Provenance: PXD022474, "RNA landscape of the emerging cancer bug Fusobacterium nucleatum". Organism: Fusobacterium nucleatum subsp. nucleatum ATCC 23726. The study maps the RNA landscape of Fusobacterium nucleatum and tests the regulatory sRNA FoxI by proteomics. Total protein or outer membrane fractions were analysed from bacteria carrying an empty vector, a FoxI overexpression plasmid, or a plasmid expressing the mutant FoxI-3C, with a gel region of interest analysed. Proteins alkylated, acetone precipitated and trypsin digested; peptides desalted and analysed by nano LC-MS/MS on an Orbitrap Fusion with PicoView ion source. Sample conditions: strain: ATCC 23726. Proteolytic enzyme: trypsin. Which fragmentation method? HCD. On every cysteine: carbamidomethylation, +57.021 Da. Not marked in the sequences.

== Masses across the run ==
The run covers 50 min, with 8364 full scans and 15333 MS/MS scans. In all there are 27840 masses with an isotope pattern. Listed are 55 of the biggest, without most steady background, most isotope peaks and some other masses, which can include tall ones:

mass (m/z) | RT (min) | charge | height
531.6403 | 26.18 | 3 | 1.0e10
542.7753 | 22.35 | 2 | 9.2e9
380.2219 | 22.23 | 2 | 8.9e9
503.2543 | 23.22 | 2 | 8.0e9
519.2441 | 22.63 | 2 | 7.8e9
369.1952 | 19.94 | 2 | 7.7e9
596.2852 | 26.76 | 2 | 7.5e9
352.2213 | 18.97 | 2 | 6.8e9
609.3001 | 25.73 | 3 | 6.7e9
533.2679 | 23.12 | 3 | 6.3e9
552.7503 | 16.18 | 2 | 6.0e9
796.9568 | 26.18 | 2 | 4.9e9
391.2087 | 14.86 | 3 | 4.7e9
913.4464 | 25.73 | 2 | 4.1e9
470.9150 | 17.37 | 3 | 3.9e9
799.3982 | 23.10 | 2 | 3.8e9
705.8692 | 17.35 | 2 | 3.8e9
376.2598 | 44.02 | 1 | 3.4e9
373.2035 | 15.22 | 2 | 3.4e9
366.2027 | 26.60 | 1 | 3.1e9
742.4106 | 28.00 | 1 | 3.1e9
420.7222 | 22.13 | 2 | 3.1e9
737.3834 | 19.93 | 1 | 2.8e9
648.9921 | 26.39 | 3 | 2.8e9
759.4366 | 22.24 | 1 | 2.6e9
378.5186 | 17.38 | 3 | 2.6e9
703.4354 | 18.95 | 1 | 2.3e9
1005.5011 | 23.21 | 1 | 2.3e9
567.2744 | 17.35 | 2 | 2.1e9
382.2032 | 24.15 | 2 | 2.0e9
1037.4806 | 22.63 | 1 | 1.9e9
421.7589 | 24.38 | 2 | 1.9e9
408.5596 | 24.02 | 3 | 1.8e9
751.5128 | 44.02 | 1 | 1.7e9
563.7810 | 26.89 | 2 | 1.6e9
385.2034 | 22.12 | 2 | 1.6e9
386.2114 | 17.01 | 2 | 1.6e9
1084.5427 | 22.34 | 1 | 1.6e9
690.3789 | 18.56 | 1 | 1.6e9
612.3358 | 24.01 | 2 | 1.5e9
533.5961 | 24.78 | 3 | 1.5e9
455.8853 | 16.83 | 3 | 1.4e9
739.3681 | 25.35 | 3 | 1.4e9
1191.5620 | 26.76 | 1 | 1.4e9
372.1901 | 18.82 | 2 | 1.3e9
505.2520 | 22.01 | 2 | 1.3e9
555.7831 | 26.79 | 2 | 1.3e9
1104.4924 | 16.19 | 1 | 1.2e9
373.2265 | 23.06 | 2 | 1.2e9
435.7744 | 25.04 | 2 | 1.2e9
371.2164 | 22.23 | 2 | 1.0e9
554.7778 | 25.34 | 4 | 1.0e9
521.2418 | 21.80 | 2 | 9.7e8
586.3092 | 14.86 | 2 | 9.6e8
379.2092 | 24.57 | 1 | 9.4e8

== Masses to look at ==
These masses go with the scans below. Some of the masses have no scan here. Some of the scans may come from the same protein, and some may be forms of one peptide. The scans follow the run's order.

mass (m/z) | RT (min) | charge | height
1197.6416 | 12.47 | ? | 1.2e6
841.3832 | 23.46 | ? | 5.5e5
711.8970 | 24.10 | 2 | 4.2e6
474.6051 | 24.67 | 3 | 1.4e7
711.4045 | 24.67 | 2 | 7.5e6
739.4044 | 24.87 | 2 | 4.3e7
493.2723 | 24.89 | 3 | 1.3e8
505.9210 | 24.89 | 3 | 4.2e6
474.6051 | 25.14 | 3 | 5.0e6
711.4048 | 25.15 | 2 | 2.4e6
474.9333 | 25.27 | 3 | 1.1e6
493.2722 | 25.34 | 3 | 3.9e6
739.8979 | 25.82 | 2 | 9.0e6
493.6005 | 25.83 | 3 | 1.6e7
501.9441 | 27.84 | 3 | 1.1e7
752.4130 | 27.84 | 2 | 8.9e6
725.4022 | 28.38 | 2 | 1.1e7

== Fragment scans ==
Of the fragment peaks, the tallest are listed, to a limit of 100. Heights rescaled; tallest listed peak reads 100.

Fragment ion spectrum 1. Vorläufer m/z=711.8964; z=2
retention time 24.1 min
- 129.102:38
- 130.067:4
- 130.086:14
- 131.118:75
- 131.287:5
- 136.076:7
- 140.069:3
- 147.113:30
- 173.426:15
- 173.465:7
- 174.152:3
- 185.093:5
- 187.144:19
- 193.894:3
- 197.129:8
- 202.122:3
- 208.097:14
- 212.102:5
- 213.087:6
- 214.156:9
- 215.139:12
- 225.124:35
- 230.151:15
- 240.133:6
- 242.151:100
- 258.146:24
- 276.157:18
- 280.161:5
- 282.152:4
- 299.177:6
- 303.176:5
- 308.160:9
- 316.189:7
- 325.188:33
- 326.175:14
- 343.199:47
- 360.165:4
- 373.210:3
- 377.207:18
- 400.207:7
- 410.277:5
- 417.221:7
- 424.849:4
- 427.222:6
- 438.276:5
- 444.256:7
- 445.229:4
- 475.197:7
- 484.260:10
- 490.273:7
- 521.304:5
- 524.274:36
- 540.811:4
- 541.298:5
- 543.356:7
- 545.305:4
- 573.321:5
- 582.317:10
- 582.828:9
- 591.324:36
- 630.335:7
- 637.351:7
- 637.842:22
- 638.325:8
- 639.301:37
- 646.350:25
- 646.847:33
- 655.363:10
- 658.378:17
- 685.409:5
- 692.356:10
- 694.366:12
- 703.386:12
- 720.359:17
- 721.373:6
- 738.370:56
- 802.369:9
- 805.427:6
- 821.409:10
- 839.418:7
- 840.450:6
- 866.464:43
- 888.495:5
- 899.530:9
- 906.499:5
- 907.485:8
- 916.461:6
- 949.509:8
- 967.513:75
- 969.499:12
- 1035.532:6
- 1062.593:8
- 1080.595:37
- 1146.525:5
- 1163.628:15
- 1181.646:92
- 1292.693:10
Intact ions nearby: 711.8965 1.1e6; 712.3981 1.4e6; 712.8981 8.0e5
Candidate: LQTLTKVN[Deamidated]FTEK
Probability correct: 0.99
Annotated peaks:
y1	147.113
y2	276.157
y3	377.207
y4	524.274
y5	639.301
y6	738.370
y7	866.464
y8	967.513
y8++	484.260
y9	1080.595
y10	1181.646
y10++	591.324
y11++	655.363
b2	242.151
b3	343.199
b8	899.530
y1-H2O	129.102
y1-NH3	130.086
y2-H2O	258.146
y6-H2O	720.359
y8-H2O	949.509
y9-H2O	1062.593
y10-H2O	1163.628
y10-H2O++	582.317
y11-H2O++	646.350
y11-NH3++	646.847
b2-NH3	225.124
b3-H2O	325.188
b3-NH3	326.175
b4-H2O	438.276
b11-NH3++	630.335
a2	214.156
parent-NH3++	703.386
TL-CO internal	187.144
TL-H2O internal	197.129
TL internal	215.139
TK internal	230.151
TLT internal	316.189

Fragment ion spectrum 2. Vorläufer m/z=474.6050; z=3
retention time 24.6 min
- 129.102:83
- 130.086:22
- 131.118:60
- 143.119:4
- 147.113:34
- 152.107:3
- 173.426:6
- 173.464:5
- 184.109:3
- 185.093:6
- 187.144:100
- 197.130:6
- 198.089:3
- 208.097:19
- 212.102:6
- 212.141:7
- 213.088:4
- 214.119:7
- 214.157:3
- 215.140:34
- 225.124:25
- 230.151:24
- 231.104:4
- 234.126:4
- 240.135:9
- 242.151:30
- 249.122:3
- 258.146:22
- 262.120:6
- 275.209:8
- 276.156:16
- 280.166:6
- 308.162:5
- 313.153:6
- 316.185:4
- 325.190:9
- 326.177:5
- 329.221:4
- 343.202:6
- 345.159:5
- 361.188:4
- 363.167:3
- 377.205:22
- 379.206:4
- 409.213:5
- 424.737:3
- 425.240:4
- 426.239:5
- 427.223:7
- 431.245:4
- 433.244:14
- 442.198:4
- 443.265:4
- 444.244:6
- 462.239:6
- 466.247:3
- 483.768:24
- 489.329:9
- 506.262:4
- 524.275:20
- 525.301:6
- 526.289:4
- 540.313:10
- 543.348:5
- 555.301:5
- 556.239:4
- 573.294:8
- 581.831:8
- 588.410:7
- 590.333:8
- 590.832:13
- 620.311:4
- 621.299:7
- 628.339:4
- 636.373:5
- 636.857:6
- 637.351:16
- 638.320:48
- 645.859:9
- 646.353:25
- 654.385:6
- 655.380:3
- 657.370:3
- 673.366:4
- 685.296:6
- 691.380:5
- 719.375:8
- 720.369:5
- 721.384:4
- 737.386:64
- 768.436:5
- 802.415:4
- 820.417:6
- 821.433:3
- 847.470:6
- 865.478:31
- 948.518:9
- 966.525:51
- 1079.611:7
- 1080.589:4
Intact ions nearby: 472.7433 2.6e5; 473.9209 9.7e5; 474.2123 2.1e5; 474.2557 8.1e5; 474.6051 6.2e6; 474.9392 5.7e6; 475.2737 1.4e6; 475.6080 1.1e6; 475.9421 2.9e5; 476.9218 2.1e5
Compared with scan 1, this peptide measures about 0.99 Da lighter. The peaks in common include scan 1's b2, b3, y1, y2, y3 and y4. Shifted by that mass, divided by the ion's charge: scan 1's y5 to 638.320, y6 to 737.386, y7 to 865.478, y8 to 966.525, y8++ to 483.768.
Candidate: LQTLTKVNFTEK
Probability correct: 0.99
Annotated peaks:
y1	147.113
y2	276.156
y3	377.205
y4	524.275
y5	638.320
y6	737.386
y7	865.478
y7++	433.244
y8	966.525
y8++	483.768
y9	1079.611
y9++	540.313
y10++	590.832
b2	242.151
b3	343.202
y1-H2O	129.102
y1-NH3	130.086
y2-H2O	258.146
y4-H2O	506.262
y5-H2O	620.311
y5-NH3	621.299
y6-H2O	719.375
y6-NH3	720.369
y7-H2O	847.470
y7-NH3++	424.737
y8-H2O	948.518
y10-H2O++	581.831
y11-H2O++	645.859
y11-NH3++	646.353
b2-NH3	225.124
b3-H2O	325.190
b3-NH3	326.177
a2	214.157
TL-CO internal	187.144
TL-H2O internal	197.130
TK-H2O internal	212.141
VN internal	214.119
TL internal	215.140
TK internal	230.151
NF-CO internal	234.126
NF internal	262.120
TKV internal	329.221
NFT-H2O internal	345.159
VNF internal	361.188
NFT internal	363.167
TKVN internal	443.265
QTLT internal	444.244
VNFT internal	462.239

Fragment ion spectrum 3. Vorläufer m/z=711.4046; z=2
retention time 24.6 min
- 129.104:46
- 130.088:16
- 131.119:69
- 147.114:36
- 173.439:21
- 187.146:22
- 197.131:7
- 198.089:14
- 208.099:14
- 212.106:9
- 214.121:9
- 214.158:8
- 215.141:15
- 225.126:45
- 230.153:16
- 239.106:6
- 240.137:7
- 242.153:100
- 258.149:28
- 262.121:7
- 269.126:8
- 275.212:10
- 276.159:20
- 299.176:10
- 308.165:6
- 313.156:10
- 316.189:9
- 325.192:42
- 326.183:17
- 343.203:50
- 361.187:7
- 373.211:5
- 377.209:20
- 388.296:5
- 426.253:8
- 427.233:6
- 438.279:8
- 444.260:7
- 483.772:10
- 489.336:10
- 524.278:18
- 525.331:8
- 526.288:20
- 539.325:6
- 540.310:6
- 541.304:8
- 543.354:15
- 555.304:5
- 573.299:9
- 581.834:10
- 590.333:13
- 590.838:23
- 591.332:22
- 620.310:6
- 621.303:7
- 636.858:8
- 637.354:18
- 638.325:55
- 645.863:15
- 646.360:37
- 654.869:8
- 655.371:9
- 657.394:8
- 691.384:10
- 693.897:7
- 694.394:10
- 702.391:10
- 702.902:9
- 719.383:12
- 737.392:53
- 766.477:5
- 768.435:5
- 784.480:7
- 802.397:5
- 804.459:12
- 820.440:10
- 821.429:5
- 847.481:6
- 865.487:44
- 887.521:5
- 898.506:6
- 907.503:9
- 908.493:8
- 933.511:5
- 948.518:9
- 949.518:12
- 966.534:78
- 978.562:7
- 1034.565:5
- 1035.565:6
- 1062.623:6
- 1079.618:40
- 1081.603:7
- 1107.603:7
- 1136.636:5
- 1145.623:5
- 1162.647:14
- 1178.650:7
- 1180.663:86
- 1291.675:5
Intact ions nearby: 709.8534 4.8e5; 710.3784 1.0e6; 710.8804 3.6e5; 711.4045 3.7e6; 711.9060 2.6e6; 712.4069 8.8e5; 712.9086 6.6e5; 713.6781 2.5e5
The same neutral mass as scan 2, at another charge and at about the same time. The peaks in common include scan 2's y5, y6, y7, y8, y8++, y9, y9++ and y10++.
Candidate: LQTLTKVNFTEK
Probability correct: 0.99
Annotated peaks:
y1	147.114
y2	276.159
y3	377.209
y4	524.278
y5	638.325
y6	737.392
y7	865.487
y8	966.534
y8++	483.772
y9	1079.618
y9++	540.310
y10	1180.663
y10++	590.838
y11++	654.869
b2	242.153
b3	343.203
y1-H2O	129.104
y1-NH3	130.088
y2-H2O	258.149
y5-H2O	620.310
y5-NH3	621.303
y6-H2O	719.383
y7-H2O	847.481
y8-H2O	948.518
y8-NH3	949.518
y10-H2O	1162.647
y10-H2O++	581.834
y11-H2O++	645.863
y11-NH3++	646.360
b2-NH3	225.126
b3-H2O	325.192
b4-H2O	438.279
b5-H2O	539.325
a2	214.158
parent-NH3++	702.902
TL-CO internal	187.146
TL-H2O internal	197.131
VN internal	214.121
TL internal	215.141
TK internal	230.153
NF internal	262.121
TLT internal	316.189
y11++ isotope	655.371

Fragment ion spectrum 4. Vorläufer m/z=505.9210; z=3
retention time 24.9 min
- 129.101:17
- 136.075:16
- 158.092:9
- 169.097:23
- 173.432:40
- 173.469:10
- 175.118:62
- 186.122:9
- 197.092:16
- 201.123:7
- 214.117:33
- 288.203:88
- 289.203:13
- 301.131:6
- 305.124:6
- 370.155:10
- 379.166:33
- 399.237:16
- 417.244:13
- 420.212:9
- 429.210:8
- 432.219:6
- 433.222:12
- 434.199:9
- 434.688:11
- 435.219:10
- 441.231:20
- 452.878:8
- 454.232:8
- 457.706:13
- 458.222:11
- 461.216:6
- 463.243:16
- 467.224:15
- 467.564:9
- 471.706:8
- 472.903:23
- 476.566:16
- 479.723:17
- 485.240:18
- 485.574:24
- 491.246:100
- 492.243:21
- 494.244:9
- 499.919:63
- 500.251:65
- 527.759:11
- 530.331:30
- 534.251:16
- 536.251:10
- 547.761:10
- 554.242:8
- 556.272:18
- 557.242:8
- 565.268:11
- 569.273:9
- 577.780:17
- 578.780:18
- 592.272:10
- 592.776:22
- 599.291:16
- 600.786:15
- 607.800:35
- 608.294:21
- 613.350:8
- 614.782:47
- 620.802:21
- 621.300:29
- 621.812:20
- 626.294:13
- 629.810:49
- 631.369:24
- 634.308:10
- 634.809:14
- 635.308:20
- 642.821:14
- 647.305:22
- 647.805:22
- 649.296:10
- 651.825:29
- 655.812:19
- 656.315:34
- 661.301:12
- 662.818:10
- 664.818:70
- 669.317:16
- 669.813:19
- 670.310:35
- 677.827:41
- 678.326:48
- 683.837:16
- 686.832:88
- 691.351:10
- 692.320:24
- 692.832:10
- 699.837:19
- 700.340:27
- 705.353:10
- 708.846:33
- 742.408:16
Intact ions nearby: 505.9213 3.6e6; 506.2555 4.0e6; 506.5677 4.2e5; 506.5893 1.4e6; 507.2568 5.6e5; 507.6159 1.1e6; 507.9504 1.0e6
Candidate: VNFTEKQTLEIR with a calcium ion in place of two protons (+37.947 Da); the site is not settled
Probability correct: 0.90
Annotated peaks:
y1	175.118
y2	288.203
y3	417.244
y4	530.331
y5	631.369
y8++	527.759
y10++	651.825
y11++	708.846
b2	214.117
b6++	379.166
b10++	614.782
y1-NH3	158.092
y3-H2O	399.237
y6-NH3	742.408
y9-H2O++	569.273
y10-H2O++	642.821
y11-H2O++	699.837
y11-NH3++	700.340
b2-NH3	197.092
b6-H2O++	370.155
b11-NH3++	662.818
a2	186.122
parent-H2O+++	499.919
parent-NH3+++	500.251

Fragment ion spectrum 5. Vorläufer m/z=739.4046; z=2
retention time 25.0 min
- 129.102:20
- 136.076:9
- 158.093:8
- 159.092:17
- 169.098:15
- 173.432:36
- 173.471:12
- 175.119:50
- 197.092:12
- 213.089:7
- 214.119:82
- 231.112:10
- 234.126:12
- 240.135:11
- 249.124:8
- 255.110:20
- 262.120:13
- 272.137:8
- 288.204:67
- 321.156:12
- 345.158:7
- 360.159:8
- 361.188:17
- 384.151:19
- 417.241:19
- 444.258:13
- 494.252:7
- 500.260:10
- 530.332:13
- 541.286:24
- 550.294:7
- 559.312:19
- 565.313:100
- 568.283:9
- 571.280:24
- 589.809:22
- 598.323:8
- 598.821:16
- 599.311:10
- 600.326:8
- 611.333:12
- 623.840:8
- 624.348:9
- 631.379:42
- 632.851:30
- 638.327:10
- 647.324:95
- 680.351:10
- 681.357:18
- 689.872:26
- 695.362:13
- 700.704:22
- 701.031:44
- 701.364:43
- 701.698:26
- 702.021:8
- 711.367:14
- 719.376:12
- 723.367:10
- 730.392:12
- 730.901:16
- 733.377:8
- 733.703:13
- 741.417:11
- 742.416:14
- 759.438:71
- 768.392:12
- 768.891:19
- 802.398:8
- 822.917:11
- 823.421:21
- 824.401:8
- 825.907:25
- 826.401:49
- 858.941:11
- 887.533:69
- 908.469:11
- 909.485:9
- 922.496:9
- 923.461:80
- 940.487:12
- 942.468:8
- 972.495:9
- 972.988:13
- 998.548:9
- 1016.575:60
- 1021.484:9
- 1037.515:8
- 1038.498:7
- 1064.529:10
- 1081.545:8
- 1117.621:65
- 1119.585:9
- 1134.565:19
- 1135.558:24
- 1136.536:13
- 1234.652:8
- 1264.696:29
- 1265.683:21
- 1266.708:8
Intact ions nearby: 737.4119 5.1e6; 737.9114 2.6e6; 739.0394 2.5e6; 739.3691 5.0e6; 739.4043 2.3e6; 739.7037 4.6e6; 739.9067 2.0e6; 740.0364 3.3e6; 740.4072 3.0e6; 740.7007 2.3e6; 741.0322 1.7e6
Against scan 4, this peptide measures about 37.95 Da lighter. The peaks in common include scan 4's b2, y1, y2, y4 and y5. Shifted by that mass, divided by the ion's charge: scan 4's y10++ to 632.851, y11++ to 689.872.
Candidate: VNFTEKQTLEIR
Probability correct: 0.99
Annotated peaks:
y1	175.119
y2	288.204
y4	530.332
y5	631.379
y6	759.438
y7	887.533
y8	1016.575
y9	1117.621
y9++	559.312
y10	1264.696
y10++	632.851
y11++	689.872
b2	214.119
b3	361.188
b6	719.376
y1-NH3	158.093
y6-NH3	742.416
y10-H2O++	623.840
y11-NH3++	681.357
b2-NH3	197.092
b6-H2O	701.364

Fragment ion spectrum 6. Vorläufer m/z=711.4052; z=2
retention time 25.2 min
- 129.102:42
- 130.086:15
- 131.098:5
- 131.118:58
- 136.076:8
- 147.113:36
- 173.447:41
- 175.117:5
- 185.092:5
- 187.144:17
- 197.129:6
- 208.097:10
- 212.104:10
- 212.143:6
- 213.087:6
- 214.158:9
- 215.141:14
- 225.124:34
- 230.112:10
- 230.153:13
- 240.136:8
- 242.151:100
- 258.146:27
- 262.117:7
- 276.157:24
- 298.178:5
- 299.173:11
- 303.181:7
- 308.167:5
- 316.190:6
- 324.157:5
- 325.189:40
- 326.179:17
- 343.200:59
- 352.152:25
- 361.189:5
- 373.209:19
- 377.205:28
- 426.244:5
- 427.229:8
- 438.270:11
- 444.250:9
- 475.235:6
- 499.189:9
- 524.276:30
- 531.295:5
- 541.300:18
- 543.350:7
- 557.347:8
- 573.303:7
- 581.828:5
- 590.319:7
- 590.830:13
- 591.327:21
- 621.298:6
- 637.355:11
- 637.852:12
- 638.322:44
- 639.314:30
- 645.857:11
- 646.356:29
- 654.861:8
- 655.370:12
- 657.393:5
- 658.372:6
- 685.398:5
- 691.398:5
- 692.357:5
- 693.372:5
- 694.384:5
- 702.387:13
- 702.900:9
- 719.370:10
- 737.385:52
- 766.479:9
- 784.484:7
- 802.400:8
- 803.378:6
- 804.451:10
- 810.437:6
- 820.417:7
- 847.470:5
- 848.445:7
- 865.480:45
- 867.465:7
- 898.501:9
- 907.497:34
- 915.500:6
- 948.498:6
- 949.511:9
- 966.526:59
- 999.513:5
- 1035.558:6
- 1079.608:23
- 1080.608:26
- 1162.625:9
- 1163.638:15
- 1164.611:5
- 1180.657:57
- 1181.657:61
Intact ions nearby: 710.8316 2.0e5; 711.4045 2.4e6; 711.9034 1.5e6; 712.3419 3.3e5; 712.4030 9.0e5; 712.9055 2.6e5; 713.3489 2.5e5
Same precursor as scan 3. Shared peaks include scan 3's y5, y6, y7, y8, y9, y10, y10++ and y11++.
Candidate: LQTLTKVNFTEK
Probability correct: 0.99
Annotated peaks:
y1	147.113
y2	276.157
y3	377.205
y4	524.276
y5	638.322
y6	737.385
y7	865.480
y8	966.526
y9	1079.608
y10	1180.657
y10++	590.830
y11++	654.861
b2	242.151
b3	343.200
b7	784.484
y1-H2O	129.102
y1-NH3	130.086
y2-H2O	258.146
y5-NH3	621.298
y6-H2O	719.370
y7-H2O	847.470
y7-NH3	848.445
y8-NH3	949.511
y9-H2O++	531.295
y10-NH3	1163.638
y10-H2O++	581.828
y11-H2O++	645.857
y11-NH3++	646.356
b2-NH3	225.124
b3-H2O	325.189
b4-H2O	438.270
b7-H2O	766.479
a2	214.158
parent-H2O++	702.387
parent-NH3++	702.900
TL-CO internal	187.144
TL-H2O internal	197.129
QT-H2O internal	212.104
TL internal	215.141
QT internal	230.112
TK internal	230.153
NF internal	262.117
TLT-H2O internal	298.178
TLT internal	316.190
VNF internal	361.189
y9 isotope	1080.608
y10 isotope	1181.657

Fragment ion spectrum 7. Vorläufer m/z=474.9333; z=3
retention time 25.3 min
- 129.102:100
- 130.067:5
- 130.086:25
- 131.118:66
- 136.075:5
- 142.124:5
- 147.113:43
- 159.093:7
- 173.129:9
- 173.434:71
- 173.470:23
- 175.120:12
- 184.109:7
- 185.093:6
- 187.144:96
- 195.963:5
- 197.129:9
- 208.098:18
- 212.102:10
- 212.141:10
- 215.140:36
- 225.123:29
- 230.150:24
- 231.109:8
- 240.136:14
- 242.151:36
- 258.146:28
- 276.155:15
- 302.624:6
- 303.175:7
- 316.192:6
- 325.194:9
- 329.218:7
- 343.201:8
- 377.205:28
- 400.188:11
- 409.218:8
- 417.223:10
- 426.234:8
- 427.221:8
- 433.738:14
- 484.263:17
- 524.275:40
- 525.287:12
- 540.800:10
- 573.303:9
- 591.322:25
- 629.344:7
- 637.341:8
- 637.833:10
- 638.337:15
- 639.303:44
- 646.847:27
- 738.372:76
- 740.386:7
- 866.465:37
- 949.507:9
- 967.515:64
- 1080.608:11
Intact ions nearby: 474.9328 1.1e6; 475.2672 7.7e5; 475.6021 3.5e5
The same neutral mass as scan 1, at another charge. Recurring here: that scan's y4, y5, y6, y7, y8, y8++, y9 and y10++.
Candidate: LQTLTKVN[Deamidated]FTEK
Probability correct: 0.99
Annotated peaks:
y1	147.113
y2	276.155
y3	377.205
y4	524.275
y5	639.303
y6	738.372
y7	866.465
y7++	433.738
y8	967.515
y8++	484.263
y9	1080.608
y9++	540.800
y10++	591.322
b2	242.151
b3	343.201
y1-H2O	129.102
y1-NH3	130.086
y2-H2O	258.146
y2-NH3++	130.067
y8-H2O	949.507
y11-NH3++	646.847
b2-NH3	225.123
b3-H2O	325.194
TL-CO internal	187.144
TL-H2O internal	197.129
TK-H2O internal	212.141
TL internal	215.140
TK internal	230.150
TKV internal	329.218

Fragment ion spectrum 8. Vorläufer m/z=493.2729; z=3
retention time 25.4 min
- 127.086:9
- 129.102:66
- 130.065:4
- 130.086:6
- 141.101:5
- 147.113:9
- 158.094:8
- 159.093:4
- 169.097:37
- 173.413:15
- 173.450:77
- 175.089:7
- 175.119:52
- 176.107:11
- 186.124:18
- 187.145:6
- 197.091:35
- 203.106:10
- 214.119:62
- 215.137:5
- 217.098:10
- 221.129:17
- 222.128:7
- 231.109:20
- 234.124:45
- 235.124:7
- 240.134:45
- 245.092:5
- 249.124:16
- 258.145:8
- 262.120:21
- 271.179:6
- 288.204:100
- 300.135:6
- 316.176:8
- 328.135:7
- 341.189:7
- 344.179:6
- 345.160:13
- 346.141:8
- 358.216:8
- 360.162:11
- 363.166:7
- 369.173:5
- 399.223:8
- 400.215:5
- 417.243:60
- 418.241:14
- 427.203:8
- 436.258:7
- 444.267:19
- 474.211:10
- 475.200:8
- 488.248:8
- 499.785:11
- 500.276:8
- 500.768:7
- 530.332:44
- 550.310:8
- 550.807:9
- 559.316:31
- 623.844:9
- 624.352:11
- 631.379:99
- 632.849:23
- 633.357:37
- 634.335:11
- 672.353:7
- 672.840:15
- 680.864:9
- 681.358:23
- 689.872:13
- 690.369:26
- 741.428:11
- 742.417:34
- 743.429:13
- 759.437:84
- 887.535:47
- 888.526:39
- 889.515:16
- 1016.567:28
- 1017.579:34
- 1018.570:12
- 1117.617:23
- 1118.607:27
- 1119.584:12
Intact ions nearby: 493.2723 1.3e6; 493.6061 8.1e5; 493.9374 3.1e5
The same neutral mass as scan 5, in a different charge state and at about the same time. Recurring here: that scan's y5, y6, y7, y8, y9, y9++, y10++ and y11++.
Candidate: VNFTEKQTLEIR
Probability correct: 0.99
Annotated peaks:
y1	175.119
y2	288.204
y3	417.243
y4	530.332
y5	631.379
y6	759.437
y7	887.535
y7++	444.267
y8	1016.567
y9	1117.617
y9++	559.316
y10++	632.849
y11++	689.872
b2	214.119
y1-NH3	158.094
y2-NH3	271.179
y3-NH3	400.215
y6-H2O	741.428
y6-NH3	742.417
y8-H2O++	499.785
y8-NH3++	500.276
y9-H2O++	550.310
y9-NH3++	550.807
y10-H2O++	623.844
y11-H2O++	680.864
y11-NH3++	681.358
b2-NH3	197.091
a2	186.124
FT-CO internal	221.129
NF-CO internal	234.124
EK-H2O internal	240.134
FT internal	249.124
EK internal	258.145
NF internal	262.120
TLE internal	344.179
NFT internal	363.166
y8 isotope	1017.579

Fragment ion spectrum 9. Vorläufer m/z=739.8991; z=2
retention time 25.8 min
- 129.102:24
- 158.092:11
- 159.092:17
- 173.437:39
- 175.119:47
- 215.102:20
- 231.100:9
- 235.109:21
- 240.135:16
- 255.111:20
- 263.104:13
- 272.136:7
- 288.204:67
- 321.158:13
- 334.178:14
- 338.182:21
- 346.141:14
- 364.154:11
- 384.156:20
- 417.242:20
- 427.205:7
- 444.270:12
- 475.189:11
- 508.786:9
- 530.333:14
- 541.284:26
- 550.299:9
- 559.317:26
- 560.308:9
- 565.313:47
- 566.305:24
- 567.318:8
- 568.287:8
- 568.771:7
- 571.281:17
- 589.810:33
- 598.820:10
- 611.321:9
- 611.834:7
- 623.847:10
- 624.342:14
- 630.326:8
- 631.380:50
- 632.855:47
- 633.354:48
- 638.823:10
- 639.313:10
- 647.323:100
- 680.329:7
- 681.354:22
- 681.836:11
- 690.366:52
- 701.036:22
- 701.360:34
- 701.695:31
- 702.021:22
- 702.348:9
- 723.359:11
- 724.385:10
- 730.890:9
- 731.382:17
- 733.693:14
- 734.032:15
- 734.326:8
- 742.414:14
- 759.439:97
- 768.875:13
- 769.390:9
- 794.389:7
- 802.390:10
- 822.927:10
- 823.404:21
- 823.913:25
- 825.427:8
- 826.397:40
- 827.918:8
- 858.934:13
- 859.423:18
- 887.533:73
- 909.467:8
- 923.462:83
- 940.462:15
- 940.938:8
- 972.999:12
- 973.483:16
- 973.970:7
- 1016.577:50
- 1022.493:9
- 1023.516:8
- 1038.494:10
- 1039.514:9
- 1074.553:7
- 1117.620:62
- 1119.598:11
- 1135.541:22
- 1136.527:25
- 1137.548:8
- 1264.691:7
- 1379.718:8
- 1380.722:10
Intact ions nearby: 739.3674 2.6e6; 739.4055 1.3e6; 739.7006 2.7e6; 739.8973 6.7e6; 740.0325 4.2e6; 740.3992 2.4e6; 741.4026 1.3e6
Relative to scan 8, this peptide measures about 0.99 Da heavier. Shared peaks include that scan's y5, y6, y7, y7++, y8, y9, y9++ and y10++. Moved by the same mass, divided by the ion's charge: scan 8's b2 to 215.102, y11++ to 690.366.
Candidate: VN[Deamidated]FTEKQTLEIR
Probability correct: 0.99
Annotated peaks:
y1	175.119
y2	288.204
y3	417.242
y4	530.333
y5	631.380
y6	759.439
y7	887.533
y7++	444.270
y8	1016.577
y8++	508.786
y9	1117.620
y9++	559.317
y10	1264.691
y10++	632.855
y11	1379.718
y11++	690.366
b2	215.102
y1-NH3	158.092
y6-NH3	742.414
y10-H2O++	623.847
y10-NH3++	624.342
y11-H2O++	681.354
b6-H2O	702.348
a3	334.178
parent-H2O++	730.890
parent-NH3++	731.382
N[Deamidated]FT-H2O internal	346.141
N[Deamidated]FT internal	364.154
y10++ isotope	633.354
y11 isotope	1380.722

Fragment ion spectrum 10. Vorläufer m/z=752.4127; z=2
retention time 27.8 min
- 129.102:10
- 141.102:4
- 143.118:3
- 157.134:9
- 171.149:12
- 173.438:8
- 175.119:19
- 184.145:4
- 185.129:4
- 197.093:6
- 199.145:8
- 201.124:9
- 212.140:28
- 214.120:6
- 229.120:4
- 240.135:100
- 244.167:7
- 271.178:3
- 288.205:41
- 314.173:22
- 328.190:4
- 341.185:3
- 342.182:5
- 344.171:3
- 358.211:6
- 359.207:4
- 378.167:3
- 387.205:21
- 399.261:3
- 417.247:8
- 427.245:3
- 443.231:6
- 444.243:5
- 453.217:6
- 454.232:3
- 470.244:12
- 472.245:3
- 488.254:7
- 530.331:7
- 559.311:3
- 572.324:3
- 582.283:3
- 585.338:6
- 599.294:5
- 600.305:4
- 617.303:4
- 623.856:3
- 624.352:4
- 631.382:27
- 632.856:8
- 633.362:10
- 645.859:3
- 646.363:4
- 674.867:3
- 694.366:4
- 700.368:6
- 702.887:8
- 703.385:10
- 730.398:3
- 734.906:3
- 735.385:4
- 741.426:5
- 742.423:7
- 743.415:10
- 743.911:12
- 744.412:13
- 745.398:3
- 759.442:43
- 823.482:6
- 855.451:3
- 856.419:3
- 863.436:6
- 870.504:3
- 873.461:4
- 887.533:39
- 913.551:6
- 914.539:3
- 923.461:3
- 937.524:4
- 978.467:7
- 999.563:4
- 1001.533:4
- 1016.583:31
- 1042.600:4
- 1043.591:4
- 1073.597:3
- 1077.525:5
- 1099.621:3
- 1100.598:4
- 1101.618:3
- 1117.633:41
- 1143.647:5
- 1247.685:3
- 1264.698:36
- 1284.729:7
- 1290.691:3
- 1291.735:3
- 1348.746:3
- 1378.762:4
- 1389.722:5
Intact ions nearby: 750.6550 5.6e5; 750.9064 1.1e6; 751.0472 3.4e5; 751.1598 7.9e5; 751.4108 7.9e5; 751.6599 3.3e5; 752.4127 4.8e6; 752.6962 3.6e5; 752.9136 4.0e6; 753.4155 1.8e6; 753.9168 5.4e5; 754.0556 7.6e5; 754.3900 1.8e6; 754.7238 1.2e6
Against scan 8, the neutral mass is about 26.01 Da heavier. The peaks in common include scan 8's y4, y5, y6, y7, y8, y9, y9++ and y10++. Moved by the same mass: scan 8's b2 to 240.135.
Candidate: [Delta:H(2)C(2)]-VNFTEKQTLEIR
Probability correct: 0.85
Annotated peaks:
y1	175.119
y2	288.205
y3	417.247
y4	530.331
y5	631.382
y6	759.442
y7	887.533
y8	1016.583
y9	1117.633
y9++	559.311
y10	1264.698
y10++	632.856
y11	1378.762
b2	240.135
b3	387.205
b4	488.254
b5	617.303
b6	745.398
b7	873.461
y2-NH3	271.178
y6-H2O	741.426
y6-NH3	742.423
y7-NH3	870.504
y8-NH3	999.563
y9-H2O	1099.621
y9-NH3	1100.598
y10-NH3	1247.685
y10-H2O++	623.856
y10-NH3++	624.352
b4-H2O	470.244
b5-H2O	599.294
b7-H2O	855.451
b7-NH3	856.419
b10-NH3++	600.305
a2	212.140
a3	359.207
parent-H2O++	743.415
parent-NH3++	743.911
KQT internal	358.211
FTE internal	378.167
QTLE internal	472.245
y10++ isotope	633.362
parent-NH3++ isotope	744.412

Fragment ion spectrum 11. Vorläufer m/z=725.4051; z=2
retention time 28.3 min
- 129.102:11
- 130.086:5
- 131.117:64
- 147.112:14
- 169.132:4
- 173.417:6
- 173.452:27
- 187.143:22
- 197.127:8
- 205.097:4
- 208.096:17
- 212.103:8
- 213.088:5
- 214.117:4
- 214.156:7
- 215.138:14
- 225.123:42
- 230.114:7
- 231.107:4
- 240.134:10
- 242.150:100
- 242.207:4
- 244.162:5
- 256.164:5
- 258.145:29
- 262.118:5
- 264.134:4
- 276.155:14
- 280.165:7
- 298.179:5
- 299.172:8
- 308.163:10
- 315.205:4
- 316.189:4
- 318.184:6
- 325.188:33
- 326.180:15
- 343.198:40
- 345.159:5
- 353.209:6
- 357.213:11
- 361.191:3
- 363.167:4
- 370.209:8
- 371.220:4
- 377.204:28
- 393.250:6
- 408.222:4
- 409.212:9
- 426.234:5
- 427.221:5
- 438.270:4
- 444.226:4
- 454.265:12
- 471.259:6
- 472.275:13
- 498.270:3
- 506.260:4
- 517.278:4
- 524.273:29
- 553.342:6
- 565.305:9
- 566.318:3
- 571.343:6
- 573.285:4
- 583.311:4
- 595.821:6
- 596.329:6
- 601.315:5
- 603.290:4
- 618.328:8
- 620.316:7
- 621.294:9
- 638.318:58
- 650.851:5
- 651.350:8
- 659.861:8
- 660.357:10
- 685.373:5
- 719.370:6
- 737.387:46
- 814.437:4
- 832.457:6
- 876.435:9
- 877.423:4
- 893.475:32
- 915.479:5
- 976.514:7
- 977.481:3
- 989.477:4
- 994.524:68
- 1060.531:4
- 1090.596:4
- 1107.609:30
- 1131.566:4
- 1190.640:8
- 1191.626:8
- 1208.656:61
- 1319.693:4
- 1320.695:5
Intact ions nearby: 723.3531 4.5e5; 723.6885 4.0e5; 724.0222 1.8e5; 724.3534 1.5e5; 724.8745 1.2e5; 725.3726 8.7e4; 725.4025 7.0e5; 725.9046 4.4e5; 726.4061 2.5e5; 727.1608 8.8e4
Compared with scan 6, the neutral mass is about 28.00 Da heavier. The peaks in common include scan 6's b2, b3, y1, y2, y3, y4, y5 and y6. Shifted by that mass: that scan's y7 to 893.475, y8 to 994.524, y9 to 1107.609, y10 to 1208.656.
Candidate: LQTLTK[Formyl]VNFTEK
Probability correct: 0.90
Annotated peaks:
y1	147.112
y2	276.155
y3	377.204
y4	524.273
y5	638.318
y6	737.387
y7	893.475
y8	994.524
y9	1107.609
y10	1208.656
b2	242.150
b3	343.198
b6++	357.213
y1-H2O	129.102
y1-NH3	130.086
y2-H2O	258.145
y4-H2O	506.260
y5-NH3	621.294
y6-H2O	719.370
y8-H2O	976.514
y9-NH3	1090.596
y10-H2O	1190.640
y10-NH3	1191.626
y10-H2O++	595.821
y11-NH3	1319.693
y11-H2O++	659.861
y11-NH3++	660.357
b2-NH3	225.123
b3-H2O	325.188
b4-H2O	438.270
a2	214.156
a3	315.205
TL-CO internal	187.143
TL-H2O internal	197.127
QT-H2O internal	212.103
VN internal	214.117
TL internal	215.138
QT internal	230.114
K[Formyl]V internal	256.164
NF internal	262.118
TLT-H2O internal	298.179
TLT internal	316.189
NFT-H2O internal	345.159
VNF internal	361.191
NFT internal	363.167
K[Formyl]VN internal	370.209
TK[Formyl]VN internal	471.259
TLTK[Formyl] internal	472.275
K[Formyl]VNF internal	517.278
y11-NH3 isotope	1320.695

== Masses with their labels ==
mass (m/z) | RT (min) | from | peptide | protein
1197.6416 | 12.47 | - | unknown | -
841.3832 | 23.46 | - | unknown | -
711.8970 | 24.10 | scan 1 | LQTLTKVN[Deamidated]FTEK | Major outer membrane protein (D5RCR8)
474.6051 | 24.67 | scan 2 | LQTLTKVNFTEK | Major outer membrane protein (D5RCR8)
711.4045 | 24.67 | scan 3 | LQTLTKVNFTEK | Major outer membrane protein (D5RCR8)
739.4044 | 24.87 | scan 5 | VNFTEKQTLEIR | Major outer membrane protein (D5RCR8)
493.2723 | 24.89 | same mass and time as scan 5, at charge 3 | VNFTEKQTLEIR | Major outer membrane protein (D5RCR8)
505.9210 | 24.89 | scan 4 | VNFTEKQTLEIR and a calcium ion in place of two protons (+37.947 Da), position not fixed by the fragments | Major outer membrane protein (D5RCR8)
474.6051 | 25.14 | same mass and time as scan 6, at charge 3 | LQTLTKVNFTEK | Major outer membrane protein (D5RCR8)
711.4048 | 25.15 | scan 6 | LQTLTKVNFTEK | Major outer membrane protein (D5RCR8)
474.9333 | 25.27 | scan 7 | LQTLTKVN[Deamidated]FTEK | Major outer membrane protein (D5RCR8)
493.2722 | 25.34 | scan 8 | VNFTEKQTLEIR | Major outer membrane protein (D5RCR8)
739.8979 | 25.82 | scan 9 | VN[Deamidated]FTEKQTLEIR | Major outer membrane protein (D5RCR8)
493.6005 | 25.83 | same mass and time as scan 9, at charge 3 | VN[Deamidated]FTEKQTLEIR | Major outer membrane protein (D5RCR8)
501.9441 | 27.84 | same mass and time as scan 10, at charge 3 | [Delta:H(2)C(2)]-VNFTEKQTLEIR | Major outer membrane protein (D5RCR8)
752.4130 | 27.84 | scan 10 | [Delta:H(2)C(2)]-VNFTEKQTLEIR | Major outer membrane protein (D5RCR8)
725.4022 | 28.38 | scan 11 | LQTLTK[Formyl]VNFTEK | Major outer membrane protein (D5RCR8)

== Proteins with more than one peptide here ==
- Scans 1, 2, 3, 4, 5, 6, 7, 8, 9, 10 and 11: 2 peptides of Major outer membrane protein (HMPREF0397_1003, D5RCR8). These scans cover residues 94-111 of its 368 residues.